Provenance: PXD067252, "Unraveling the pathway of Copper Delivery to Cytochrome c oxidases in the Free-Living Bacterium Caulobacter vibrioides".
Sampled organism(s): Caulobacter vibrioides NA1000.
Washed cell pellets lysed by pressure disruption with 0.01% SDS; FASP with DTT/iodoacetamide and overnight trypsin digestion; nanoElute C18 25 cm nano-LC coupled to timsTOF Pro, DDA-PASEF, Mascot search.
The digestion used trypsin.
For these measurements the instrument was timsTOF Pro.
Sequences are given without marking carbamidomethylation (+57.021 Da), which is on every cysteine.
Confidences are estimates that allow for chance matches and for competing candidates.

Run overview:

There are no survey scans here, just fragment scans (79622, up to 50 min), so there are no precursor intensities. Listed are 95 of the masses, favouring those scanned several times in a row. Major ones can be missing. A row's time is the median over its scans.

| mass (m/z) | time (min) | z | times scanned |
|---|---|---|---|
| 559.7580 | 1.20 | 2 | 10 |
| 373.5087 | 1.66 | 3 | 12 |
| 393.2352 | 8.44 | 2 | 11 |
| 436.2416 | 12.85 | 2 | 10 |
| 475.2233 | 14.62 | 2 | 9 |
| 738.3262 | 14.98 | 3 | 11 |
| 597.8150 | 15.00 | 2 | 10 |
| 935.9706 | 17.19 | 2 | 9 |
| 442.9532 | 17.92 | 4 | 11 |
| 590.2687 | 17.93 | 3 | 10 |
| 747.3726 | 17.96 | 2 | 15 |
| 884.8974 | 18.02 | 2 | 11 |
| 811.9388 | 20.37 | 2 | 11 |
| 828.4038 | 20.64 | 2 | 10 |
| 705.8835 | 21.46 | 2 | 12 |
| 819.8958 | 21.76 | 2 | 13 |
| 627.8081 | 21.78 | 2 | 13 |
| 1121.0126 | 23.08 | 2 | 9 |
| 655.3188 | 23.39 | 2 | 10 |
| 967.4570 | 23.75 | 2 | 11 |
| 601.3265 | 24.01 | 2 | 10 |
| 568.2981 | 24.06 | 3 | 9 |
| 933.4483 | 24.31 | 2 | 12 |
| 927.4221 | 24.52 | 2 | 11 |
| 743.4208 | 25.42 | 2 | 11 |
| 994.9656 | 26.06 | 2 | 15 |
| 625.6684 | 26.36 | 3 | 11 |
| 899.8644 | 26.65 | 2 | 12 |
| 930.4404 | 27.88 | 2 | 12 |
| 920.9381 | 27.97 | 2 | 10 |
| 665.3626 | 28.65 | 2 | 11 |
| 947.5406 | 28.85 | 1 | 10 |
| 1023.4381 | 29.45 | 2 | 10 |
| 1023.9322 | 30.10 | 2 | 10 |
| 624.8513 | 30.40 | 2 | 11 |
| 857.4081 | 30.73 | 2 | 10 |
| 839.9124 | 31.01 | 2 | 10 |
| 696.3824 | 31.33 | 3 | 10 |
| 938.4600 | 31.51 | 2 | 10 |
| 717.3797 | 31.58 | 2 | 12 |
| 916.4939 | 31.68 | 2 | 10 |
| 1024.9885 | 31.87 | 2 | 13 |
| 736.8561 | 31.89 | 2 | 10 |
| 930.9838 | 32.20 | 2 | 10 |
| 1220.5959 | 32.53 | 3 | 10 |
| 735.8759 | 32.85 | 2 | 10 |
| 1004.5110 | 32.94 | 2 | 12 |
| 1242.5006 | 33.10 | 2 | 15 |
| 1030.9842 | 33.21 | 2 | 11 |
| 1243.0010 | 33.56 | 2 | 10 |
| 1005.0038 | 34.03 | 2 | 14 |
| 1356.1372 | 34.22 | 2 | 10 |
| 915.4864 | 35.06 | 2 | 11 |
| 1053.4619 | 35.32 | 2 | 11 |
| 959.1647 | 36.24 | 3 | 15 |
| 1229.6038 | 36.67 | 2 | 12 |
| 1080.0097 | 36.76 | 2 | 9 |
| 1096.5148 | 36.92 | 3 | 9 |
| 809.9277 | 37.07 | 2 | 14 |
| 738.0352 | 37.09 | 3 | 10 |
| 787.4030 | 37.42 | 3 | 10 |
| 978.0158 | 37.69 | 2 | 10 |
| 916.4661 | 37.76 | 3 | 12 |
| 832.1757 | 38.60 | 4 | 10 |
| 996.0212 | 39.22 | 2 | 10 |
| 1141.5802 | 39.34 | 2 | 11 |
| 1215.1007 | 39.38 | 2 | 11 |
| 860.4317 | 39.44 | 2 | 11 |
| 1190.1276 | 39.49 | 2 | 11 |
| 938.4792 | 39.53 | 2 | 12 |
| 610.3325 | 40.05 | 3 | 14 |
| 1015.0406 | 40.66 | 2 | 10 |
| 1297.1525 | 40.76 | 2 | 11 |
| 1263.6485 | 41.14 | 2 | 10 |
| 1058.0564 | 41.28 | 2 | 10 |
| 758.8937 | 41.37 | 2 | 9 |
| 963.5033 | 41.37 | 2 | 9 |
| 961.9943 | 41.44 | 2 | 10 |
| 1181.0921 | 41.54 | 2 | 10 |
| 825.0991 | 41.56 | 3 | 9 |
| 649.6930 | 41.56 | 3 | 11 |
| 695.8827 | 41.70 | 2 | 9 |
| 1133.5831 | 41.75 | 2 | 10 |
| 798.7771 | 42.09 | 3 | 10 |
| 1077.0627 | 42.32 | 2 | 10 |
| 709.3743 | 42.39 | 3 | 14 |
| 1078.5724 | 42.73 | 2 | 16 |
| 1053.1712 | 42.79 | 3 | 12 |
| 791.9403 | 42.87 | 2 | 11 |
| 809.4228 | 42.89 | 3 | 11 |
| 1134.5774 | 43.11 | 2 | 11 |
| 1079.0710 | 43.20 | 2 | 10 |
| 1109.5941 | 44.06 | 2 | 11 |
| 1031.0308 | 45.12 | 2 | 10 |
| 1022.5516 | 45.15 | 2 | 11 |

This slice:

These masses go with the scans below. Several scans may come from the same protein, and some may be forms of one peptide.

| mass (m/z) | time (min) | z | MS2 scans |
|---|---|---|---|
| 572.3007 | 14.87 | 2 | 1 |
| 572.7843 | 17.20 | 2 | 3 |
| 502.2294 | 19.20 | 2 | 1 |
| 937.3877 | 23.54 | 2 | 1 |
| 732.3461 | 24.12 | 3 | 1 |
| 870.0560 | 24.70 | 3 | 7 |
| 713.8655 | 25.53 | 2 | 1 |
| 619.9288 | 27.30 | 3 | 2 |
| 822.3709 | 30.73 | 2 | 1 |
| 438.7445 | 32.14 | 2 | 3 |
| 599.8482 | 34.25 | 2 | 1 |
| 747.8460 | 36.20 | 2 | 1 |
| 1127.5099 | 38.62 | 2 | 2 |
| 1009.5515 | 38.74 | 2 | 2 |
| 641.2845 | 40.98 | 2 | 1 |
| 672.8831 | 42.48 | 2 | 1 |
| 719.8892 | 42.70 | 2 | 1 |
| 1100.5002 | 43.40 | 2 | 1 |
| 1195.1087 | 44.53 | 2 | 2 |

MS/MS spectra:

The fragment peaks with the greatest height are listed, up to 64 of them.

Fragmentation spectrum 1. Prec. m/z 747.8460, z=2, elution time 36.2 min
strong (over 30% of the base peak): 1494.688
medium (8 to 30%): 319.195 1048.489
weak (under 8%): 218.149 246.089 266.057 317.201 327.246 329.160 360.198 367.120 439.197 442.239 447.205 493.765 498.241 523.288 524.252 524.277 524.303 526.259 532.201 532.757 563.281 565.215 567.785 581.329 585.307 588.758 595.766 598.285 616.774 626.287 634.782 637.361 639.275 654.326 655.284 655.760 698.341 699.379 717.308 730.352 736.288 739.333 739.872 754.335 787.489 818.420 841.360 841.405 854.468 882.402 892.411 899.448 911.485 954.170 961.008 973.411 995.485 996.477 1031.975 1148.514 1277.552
Match: GRDYYWMGFTAK
Confidence: very strong
Competing matches: -
Annotated peaks: precursor at 1494.688 | y3 at 319.195 | b6 at 841.360 | precursor-NH3^2+ at 739.333 | b5 at 655.284 | y6 at 654.326 | y2 at 218.149 | b9^2+ at 588.758 | b10^2+ at 639.275 | y5 at 523.288 | b10 at 1277.552 | y9-H2O at 1148.514 | b3 at 329.160

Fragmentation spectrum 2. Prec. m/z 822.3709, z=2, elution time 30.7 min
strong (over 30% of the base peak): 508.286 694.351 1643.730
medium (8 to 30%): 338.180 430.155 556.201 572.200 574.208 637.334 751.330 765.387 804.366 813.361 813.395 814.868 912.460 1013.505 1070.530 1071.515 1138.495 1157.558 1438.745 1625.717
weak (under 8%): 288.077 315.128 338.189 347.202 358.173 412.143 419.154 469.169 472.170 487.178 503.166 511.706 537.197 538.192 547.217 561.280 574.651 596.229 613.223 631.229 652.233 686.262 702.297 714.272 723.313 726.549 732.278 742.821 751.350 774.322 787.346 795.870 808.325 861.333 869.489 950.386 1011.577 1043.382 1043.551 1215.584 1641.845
Match: AAGDDGSGTFAGEGLYR
Confidence: very strong
Competing matches: -
Annotated peaks: precursor at 1643.730 | y6 at 694.351 | y4 at 508.286 | y7 at 765.387 | y10 at 1070.530 | y8 at 912.460 | b5 at 430.155 | y2 at 338.180 | y5 at 637.334 | b7-H2O at 556.201 | b7 at 574.208 | y11 at 1157.558 | y15^2+ at 751.330 | precursor-H2O^2+ at 813.361 | y9 at 1013.505 | b10-H2O at 861.333 | b9-H2O at 714.272 | b8 at 631.229 | b9 at 732.278 | b11 at 950.386 | b8-H2O at 613.223 | b6 at 487.178 | b5-H2O at 412.143 | b6-H2O at 469.169 | b4 at 315.128 | y15-NH3^2+ at 742.821

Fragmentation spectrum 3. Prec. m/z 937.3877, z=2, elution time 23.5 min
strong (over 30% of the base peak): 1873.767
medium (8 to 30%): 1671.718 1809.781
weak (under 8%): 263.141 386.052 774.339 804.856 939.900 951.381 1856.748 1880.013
Match: SDYRPSEDEPFM(ox)NDR
Confidence: weak
Competing matches: -
Annotated peaks: precursor at 1873.767 | y13 at 1671.718

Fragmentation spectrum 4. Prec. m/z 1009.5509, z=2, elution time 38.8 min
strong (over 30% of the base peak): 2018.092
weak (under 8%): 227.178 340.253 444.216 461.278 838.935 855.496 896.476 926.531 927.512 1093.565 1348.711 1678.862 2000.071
Match: ILLTNDDGIHAPGLQALEK
Confidence: strong
Competing matches: -
Annotated peaks: precursor at 2018.092 | y8 at 855.496 | y9 at 926.531 | y13 at 1348.711 | y17^2+ at 896.476 | y16 at 1678.862 | b2 at 227.178 | b3 at 340.253

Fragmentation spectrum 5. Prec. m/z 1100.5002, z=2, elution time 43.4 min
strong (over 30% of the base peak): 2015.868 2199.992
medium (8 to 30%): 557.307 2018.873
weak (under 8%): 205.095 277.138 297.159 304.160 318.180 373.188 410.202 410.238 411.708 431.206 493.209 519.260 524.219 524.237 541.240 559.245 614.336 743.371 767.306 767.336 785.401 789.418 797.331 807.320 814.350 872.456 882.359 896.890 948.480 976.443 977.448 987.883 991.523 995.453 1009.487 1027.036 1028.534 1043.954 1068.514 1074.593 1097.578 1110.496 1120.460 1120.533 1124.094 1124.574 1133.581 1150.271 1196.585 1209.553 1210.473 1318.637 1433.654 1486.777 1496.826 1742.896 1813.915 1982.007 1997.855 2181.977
Match: LAPQFGETM(ox)VDLDGWDFDK
Confidence: very strong
Competing matches: -
Annotated peaks: y17 at 2015.868 | precursor at 2199.992 | b5 at 557.307 | y17-H2O at 1997.855 | b4 at 410.238 | internal PQF at 373.188 | y4 at 524.237 | y7 at 882.359 | y8-H2O at 977.448 | b12 at 1318.637 | y6 at 767.336 | b7 at 743.371 | b6 at 614.336 | internal FG at 205.095 | y10 at 1209.553 | y9 at 1110.496 | y18^2+ at 1043.954 | y8 at 995.453 | b13 at 1433.654

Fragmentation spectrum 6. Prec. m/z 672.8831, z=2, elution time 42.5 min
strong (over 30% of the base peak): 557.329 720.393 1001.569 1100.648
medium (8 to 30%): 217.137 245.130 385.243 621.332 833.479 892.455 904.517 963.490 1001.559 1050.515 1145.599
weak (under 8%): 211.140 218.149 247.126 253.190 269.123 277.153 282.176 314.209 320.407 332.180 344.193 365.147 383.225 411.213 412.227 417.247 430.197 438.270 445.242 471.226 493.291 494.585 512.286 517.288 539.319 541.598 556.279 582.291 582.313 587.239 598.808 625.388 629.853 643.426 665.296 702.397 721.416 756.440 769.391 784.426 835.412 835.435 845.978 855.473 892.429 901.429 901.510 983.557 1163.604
Match: LMVPALYPELAK
Confidence: very strong
Competing matches: -
Annotated peaks: y9 at 1001.569 | y10 at 1100.648 | y6 at 720.393 | y5 at 557.329 | y7 at 833.479 | b2 at 245.130 | y8 at 904.517 | a2 at 217.137 | y3-NH3 at 314.209 | y7^2+ at 417.247 | b3 at 344.193 | internal PALY at 445.242 | y9-H2O at 983.557 | internal LY at 277.153 | y2 at 218.149 | b5 at 512.286 | y5-H2O at 539.319

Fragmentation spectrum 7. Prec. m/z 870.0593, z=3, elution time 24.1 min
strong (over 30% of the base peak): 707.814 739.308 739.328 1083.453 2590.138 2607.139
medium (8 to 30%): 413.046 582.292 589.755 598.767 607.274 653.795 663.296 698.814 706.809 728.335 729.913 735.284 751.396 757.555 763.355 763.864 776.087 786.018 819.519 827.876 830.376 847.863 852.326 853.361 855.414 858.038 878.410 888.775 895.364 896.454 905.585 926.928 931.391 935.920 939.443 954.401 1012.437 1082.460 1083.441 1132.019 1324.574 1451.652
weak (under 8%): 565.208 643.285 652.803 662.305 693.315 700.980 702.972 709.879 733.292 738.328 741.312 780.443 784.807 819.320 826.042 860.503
Match: unidentified
Seems to contain ions of: EDTCARPTPGAGAQIETNPGNCYK/3 at m/z 869.72, with b6 at 733.292 | y6 at 738.328 | b8 at 931.391 | y9 at 1082.460 | y13 at 1451.652

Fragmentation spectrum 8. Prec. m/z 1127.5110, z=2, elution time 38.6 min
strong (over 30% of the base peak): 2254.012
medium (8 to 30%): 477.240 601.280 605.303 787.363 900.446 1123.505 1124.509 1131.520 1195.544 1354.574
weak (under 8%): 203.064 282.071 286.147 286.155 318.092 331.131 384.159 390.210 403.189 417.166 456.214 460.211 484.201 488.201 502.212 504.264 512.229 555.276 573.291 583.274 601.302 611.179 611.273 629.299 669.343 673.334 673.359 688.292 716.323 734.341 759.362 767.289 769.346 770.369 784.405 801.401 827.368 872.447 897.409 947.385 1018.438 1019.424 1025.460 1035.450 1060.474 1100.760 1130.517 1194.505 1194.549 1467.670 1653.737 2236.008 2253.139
Match: ALSDDVWICAPEYEQSGASR
Confidence: very strong
Competing matches: -
Annotated peaks: precursor at 2254.012 | b7 at 787.363 | b8 at 900.446 | b6 at 601.280 | y12 at 1354.574 | y10 isotope at 1124.509 | y10 at 1123.505 | b10 at 1131.520 | y6 at 605.303 | y5 at 477.240 | b9 at 1060.474 | y7 at 734.341 | internal SDD at 318.092 | b6-H2O at 583.274 | y7-H2O at 716.323 | y13 at 1467.670 | a6 at 573.291 | y8 at 897.409 | y14 at 1653.737 | b5-H2O at 484.201 | y11 at 1194.549 | b5 at 502.212 | y4 at 390.210 | internal SDDV at 417.166 | a8 at 872.447 | y14^2+ at 827.368 | b7-H2O at 769.346 | y18^2+ at 1035.450 | y5-NH3 at 460.211 | internal VW at 286.155

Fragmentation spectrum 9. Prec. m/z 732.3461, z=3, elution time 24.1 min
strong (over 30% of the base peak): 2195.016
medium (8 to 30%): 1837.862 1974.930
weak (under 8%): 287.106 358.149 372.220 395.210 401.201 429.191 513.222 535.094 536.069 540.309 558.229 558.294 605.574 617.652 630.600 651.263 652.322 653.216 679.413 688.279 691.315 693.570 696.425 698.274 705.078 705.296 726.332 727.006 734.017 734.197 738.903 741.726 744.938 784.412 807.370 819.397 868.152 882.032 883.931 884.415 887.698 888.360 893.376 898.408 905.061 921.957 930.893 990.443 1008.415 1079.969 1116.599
Match: YGHAEFTSDAEQYRPAPGAK
Confidence: very strong
Competing matches: -
Annotated peaks: precursor at 2195.016 | y18 at 1974.930 | y17 at 1837.862 | precursor-H2O^3+ at 726.332 | y16^2+ at 883.931 | b8 at 893.376 | b4 at 429.191 | b5 at 558.229 | y15^2+ at 819.397 | y7 at 696.425 | y4 at 372.220 | b9 at 1008.415 | b3 at 358.149 | b6 at 705.296 | y6 at 540.309 | y10 at 1116.599

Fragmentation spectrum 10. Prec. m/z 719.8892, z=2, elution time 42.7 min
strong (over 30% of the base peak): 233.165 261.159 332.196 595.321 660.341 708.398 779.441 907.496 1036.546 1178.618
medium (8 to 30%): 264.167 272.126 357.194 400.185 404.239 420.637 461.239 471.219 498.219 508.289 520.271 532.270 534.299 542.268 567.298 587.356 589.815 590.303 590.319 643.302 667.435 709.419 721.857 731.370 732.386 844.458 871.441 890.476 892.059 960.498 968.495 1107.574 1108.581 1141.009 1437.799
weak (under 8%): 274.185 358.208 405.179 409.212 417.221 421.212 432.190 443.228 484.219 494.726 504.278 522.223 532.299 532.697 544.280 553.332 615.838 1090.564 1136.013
Match: FLAAEQAISSFVR
Confidence: very strong
Competing matches: -
Annotated peaks: y5 at 595.321 | y7 at 779.441 | y8 at 907.496 | y9 at 1036.546 | y11 at 1178.618 | y6 at 708.398 | b2 at 261.159 | b3 at 332.196 | a2 at 233.165 | b6 at 660.341 | y10 isotope at 1108.581 | y10 at 1107.574 | b7 at 731.370 | y4 at 508.289 | y8-NH3 at 890.476 | internal AAE at 272.126 | b5 at 532.270 | b8 at 844.458 | b6-NH3 at 643.302 | internal AAEQ at 400.185 | y11^2+ at 589.815 | a5 at 504.278 | y2 at 274.185 | y10-NH3 at 1090.564

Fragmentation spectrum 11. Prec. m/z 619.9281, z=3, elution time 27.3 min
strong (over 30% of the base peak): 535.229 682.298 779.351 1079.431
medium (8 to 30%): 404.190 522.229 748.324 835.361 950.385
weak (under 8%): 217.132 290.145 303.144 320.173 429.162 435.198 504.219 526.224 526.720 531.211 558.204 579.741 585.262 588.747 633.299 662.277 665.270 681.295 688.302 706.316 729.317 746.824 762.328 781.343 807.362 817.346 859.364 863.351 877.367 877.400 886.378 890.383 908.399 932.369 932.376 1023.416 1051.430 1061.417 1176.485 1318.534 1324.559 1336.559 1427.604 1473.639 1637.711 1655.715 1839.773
Match: SDYRPSEDEPFMNDR
Confidence: very strong
Competing matches: -
Annotated peaks: y6 at 779.351 | b9 at 1079.431 | y5 at 682.298 | y4 at 535.229 | b8 at 950.385 | y3 at 404.190 | b4 at 522.229 | b7 at 835.361 | b10 at 1176.485 | y13 at 1655.715 | y14-NH3^2+ at 877.367 | y13-H2O at 1637.711 | a9 at 1051.430 | b6 at 706.316 | b10^2+ at 588.747 | b9-H2O^2+ at 531.211 | y8 at 1023.416 | internal PSED at 429.162 | internal PSEDE at 558.204 | b9-H2O at 1061.417 | b8-H2O at 932.376 | y7 at 908.399 | b11^2+ at 662.277 | y5-NH3 at 665.270 | b7-H2O at 817.346 | internal YR at 320.173 | b10-H2O^2+ at 579.741 | y12^2+ at 746.824 | y7-H2O at 890.383 | b4-H2O at 504.219 | y11 at 1336.559 | b6-H2O at 688.302 | y6-NH3 at 762.328 | a7 at 807.362 | internal DYR at 435.198 | y2 at 290.145 | y11-H2O at 1318.534

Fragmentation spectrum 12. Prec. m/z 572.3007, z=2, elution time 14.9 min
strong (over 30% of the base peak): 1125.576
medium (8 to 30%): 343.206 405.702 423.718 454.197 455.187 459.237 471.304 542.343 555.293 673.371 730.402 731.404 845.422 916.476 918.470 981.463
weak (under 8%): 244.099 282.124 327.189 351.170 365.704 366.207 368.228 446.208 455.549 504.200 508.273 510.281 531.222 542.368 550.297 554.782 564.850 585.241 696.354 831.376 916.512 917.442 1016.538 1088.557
Match: QVADGMAKPAR
Confidence: very strong
Competing matches: -
Annotated peaks: y3 at 343.206 | y8 at 845.422 | y9 at 916.476 | y4 at 471.304 | y7 at 730.402 | y5 at 542.343 | b5-NH3 at 454.197 | y6 at 673.371 | y10^2+ at 508.273 | internal AKPA at 368.228 | y7^2+ at 365.704 | b6-NH3 at 585.241

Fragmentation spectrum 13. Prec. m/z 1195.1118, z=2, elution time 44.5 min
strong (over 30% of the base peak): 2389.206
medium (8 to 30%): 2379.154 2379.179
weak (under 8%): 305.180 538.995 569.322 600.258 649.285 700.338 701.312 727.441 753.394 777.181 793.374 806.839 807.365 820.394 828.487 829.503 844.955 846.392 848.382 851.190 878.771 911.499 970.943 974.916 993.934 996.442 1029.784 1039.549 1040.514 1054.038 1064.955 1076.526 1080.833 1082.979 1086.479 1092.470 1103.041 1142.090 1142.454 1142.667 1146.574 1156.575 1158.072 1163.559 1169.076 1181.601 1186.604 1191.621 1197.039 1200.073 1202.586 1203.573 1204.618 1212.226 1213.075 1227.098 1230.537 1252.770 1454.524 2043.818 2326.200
Match: LAQDGDTFPM(ox)GGLEITPIALTGR
Confidence: strong
Competing matches: -
Annotated peaks: precursor at 2389.206 | y7 at 727.441 | b7 at 701.312 | b8 at 848.382 | precursor-NH3^2+ at 1186.604 | b6 at 600.258 | b10 at 1092.470 | y8 at 828.487 | y21^2+ at 1103.041 | y16^2+ at 844.955

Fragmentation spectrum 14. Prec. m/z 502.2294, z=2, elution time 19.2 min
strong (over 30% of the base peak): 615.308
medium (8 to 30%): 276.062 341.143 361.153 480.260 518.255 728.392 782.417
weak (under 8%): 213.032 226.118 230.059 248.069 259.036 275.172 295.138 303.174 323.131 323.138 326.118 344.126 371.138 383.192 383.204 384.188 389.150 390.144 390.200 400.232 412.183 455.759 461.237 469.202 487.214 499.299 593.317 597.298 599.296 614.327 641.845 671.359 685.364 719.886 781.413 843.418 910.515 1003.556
Match: CDIPGADAGK
Confidence: very strong
Competing matches: -
Annotated peaks: y7 at 615.308 | b2 at 276.062 | y6 at 518.255 | a3 at 361.153 | y8 at 728.392 | internal PGAD at 341.143 | b3 at 389.150 | internal PGADA at 412.183 | y9 at 843.418 | y7-H2O at 597.298 | y3 at 275.172 | a2 at 248.069 | y5 at 461.237 | y4 at 390.200 | internal PGADAG at 469.202 | internal PGA at 226.118 | b3-H2O at 371.138 | internal DIPG at 383.192

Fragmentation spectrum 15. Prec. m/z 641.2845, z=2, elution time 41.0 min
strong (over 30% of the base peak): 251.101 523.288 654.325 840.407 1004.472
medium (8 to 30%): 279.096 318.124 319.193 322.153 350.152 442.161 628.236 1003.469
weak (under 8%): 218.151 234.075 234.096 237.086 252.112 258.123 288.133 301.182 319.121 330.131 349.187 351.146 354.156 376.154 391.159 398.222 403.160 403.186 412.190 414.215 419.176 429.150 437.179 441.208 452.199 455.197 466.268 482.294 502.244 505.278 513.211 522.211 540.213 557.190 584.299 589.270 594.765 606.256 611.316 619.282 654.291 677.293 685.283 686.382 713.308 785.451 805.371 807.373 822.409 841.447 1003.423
Against scan 1, this peptide measures about 213.12 Da lighter. Recurring here: that scan's y2, y3, y5 and y6. Moved by the same mass: that scan's b5 to 442.161 (b3 here), b6 to 628.236 (b4 here).
Match: DYYWMGFTAK
Confidence: very strong
Competing matches: -
Annotated peaks: y7 at 840.407 | y5 at 523.288 | a2 at 251.101 | y6 at 654.325 | b2 at 279.096 | y8 at 1003.469 | b3 at 442.161 | y3 at 319.193 | internal YW-CO at 322.153 | b4 at 628.236 | internal YW at 350.152 | y8^2+ at 502.244 | y4 at 466.268 | y2 at 218.151 | y5-H2O at 505.278 | y7-NH3^2+ at 412.190 | internal YYW at 513.211 | y7-H2O at 822.409 | y3-H2O at 301.182

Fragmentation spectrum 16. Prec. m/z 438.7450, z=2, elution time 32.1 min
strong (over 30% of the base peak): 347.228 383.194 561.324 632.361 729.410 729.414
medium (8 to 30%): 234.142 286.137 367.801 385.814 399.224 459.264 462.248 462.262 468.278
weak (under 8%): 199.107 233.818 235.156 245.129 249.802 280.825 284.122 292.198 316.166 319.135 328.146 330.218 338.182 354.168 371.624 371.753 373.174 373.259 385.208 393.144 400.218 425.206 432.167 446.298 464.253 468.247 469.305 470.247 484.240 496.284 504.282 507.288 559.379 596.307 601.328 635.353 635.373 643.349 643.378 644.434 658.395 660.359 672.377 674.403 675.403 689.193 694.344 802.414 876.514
Match: FPAVDLSK
Confidence: very strong
Competing matches: -
Annotated peaks: y6 at 632.361 | y5 at 561.324 | y7 at 729.414 | internal PAVD at 383.194 | y3 at 347.228 | y4 at 462.262 | y2 at 234.142 | internal AVDL at 399.224 | b2 at 245.129 | b3 at 316.166 | b6 at 643.349

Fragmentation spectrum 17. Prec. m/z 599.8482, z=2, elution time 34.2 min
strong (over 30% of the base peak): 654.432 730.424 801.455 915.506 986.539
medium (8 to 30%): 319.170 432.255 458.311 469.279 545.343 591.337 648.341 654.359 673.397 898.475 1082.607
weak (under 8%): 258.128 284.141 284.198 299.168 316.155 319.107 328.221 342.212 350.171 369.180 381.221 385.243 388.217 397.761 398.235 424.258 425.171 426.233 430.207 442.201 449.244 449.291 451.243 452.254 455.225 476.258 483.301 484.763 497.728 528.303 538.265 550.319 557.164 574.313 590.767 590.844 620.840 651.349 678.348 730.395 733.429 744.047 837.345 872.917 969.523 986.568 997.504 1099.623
Match: VLANAGQLLSGR
Confidence: very strong
Competing matches: -
Annotated peaks: y10 at 986.539 | y7 at 730.424 | y9 at 915.506 | y8 at 801.455 | y5 at 545.343 | y3 at 319.170 | y4 at 432.255 | y9-NH3 at 898.475 | y6 at 673.397 | y11-NH3 at 1082.607 | b5 at 469.279 | precursor-NH3^2+ at 591.337 | b7 at 654.359 | b5-NH3 at 452.254 | y11 at 1099.623 | b3 at 284.198 | y10-NH3 at 969.523 | y10-H2O^2+ at 484.763 | y11^2+ at 550.319 | b4 at 398.235 | y9-H2O^2+ at 449.244 | precursor-H2O^2+ at 590.844

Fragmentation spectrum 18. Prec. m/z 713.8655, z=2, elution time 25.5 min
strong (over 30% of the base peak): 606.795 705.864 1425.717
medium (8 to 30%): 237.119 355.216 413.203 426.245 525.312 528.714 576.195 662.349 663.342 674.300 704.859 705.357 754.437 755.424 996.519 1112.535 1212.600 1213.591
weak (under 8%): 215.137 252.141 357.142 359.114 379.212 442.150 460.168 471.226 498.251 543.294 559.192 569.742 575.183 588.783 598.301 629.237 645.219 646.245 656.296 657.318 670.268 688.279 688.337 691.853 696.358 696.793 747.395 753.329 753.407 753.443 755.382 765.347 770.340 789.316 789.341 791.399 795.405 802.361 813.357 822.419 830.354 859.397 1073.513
Match: TLTDGGEDLVAAHK
Confidence: very strong
Competing matches: -
Annotated peaks: y12^2+ at 606.795 | y4 at 426.245 | y5 at 525.312 | y3 at 355.216 | y12 at 1212.600 | y13^2+ at 663.342 | y10 at 996.519 | b7 at 674.300 | precursor-NH3^2+ at 705.357 | precursor-H2O^2+ at 704.859 | b4-H2O at 413.203 | b7-H2O at 656.296 | b2 at 215.137 | b8 at 789.316

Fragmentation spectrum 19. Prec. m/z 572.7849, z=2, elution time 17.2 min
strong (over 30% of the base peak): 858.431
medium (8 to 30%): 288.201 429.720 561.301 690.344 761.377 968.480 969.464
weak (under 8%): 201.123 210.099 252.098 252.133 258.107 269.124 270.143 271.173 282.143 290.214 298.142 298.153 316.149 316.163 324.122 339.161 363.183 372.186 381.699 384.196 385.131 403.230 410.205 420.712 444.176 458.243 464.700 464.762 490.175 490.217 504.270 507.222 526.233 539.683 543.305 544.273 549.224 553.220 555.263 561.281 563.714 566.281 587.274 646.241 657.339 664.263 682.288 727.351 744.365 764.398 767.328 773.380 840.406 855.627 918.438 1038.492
Match: ASQPAEGTDLR
Confidence: very strong
Competing matches: -
Annotated peaks: y8 at 858.431 | y5 at 561.301 | y7 at 761.377 | y2 at 288.201 | y9-H2O at 968.480 | y9-NH3 at 969.464 | y6 at 690.344 | y8^2+ at 429.720 | b3-H2O at 269.124 | y2-NH3 at 271.173 | y4 at 504.270 | y7-NH3 at 744.365 | y7-H2O^2+ at 372.186 | y8-H2O^2+ at 420.712 | internal PAE at 298.142 | y3 at 403.230 | y5-NH3 at 544.273 | internal AEG at 258.107

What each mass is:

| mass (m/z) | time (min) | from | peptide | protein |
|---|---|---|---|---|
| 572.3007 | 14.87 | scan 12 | QVADGMAKPAR | O-antigen membrane transport protein (A0A0H3C6T7) |
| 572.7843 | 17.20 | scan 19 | ASQPAEGTDLR | surE |
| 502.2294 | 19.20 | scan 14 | CDIPGADAGK | Zn-dependent hydrolase, glyoxalase II family (A0A0H3C6Y7) |
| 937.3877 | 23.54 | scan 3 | SDYRPSEDEPFM(ox)NDR (uncertain) | dksA, if the peptide is right |
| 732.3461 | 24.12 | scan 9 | YGHAEFTSDAEQYRPAPGAK | ER-bound oxygenase mpaB/mpaB'/Rubber oxygenase catalytic domain-containing protein (A0A0H3C887) |
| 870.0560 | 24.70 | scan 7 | no label | - |
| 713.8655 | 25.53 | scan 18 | TLTDGGEDLVAAHK | Phosphatidylserine decarboxylase (A0A0H3CA72) |
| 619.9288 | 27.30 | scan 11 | SDYRPSEDEPFMNDR | dksA |
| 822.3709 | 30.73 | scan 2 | AAGDDGSGTFAGEGLYR | Phosphatidylserine decarboxylase (A0A0H3CA72) |
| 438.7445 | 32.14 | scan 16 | FPAVDLSK | Zn-dependent hydrolase, glyoxalase II family (A0A0H3C6Y7) |
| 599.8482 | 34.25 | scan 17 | VLANAGQLLSGR | O-antigen membrane transport protein (A0A0H3C6T7) |
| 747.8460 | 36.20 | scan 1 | GRDYYWMGFTAK | surE |
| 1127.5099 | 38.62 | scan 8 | ALSDDVWICAPEYEQSGASR | surE |
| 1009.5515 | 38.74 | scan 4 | ILLTNDDGIHAPGLQALEK | surE |
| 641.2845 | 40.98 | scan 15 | DYYWMGFTAK | surE |
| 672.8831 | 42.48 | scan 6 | LMVPALYPELAK | O-antigen membrane transport protein (A0A0H3C6T7) |
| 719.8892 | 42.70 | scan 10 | FLAAEQAISSFVR | O-antigen membrane transport protein (A0A0H3C6T7) |
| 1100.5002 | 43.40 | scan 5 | LAPQFGETM(ox)VDLDGWDFDK | Zn-dependent hydrolase, glyoxalase II family (A0A0H3C6Y7) |
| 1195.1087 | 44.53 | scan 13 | LAQDGDTFPM(ox)GGLEITPIALTGR | Zn-dependent hydrolase, glyoxalase II family (A0A0H3C6Y7) |

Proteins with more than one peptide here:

- Scans 1, 4, 8, 15 and 19: 5 peptides of 5'-nucleotidase SurE (surE, B8GX52). These scans cover residues 3-21, 25-44 and 202-224 of its 263 residues.
- Scans 2 and 18: 2 peptides of Phosphatidylserine decarboxylase (CCNA_02603, A0A0H3CA72). These scans cover residues 166-179 and 307-323 of its 428 residues.
- Scans 5, 13, 14 and 16: 4 peptides of Zn-dependent hydrolase, glyoxalase II family (CCNA_00483, A0A0H3C6Y7). These scans cover residues 104-145, 174-183 and 273-280 of its 281 residues.
- Scans 6, 10, 12 and 17: 4 peptides of O-antigen membrane transport protein (CCNA_01224, A0A0H3C6T7). These scans cover residues 12-23, 157-169 and 273-295 of its 443 residues.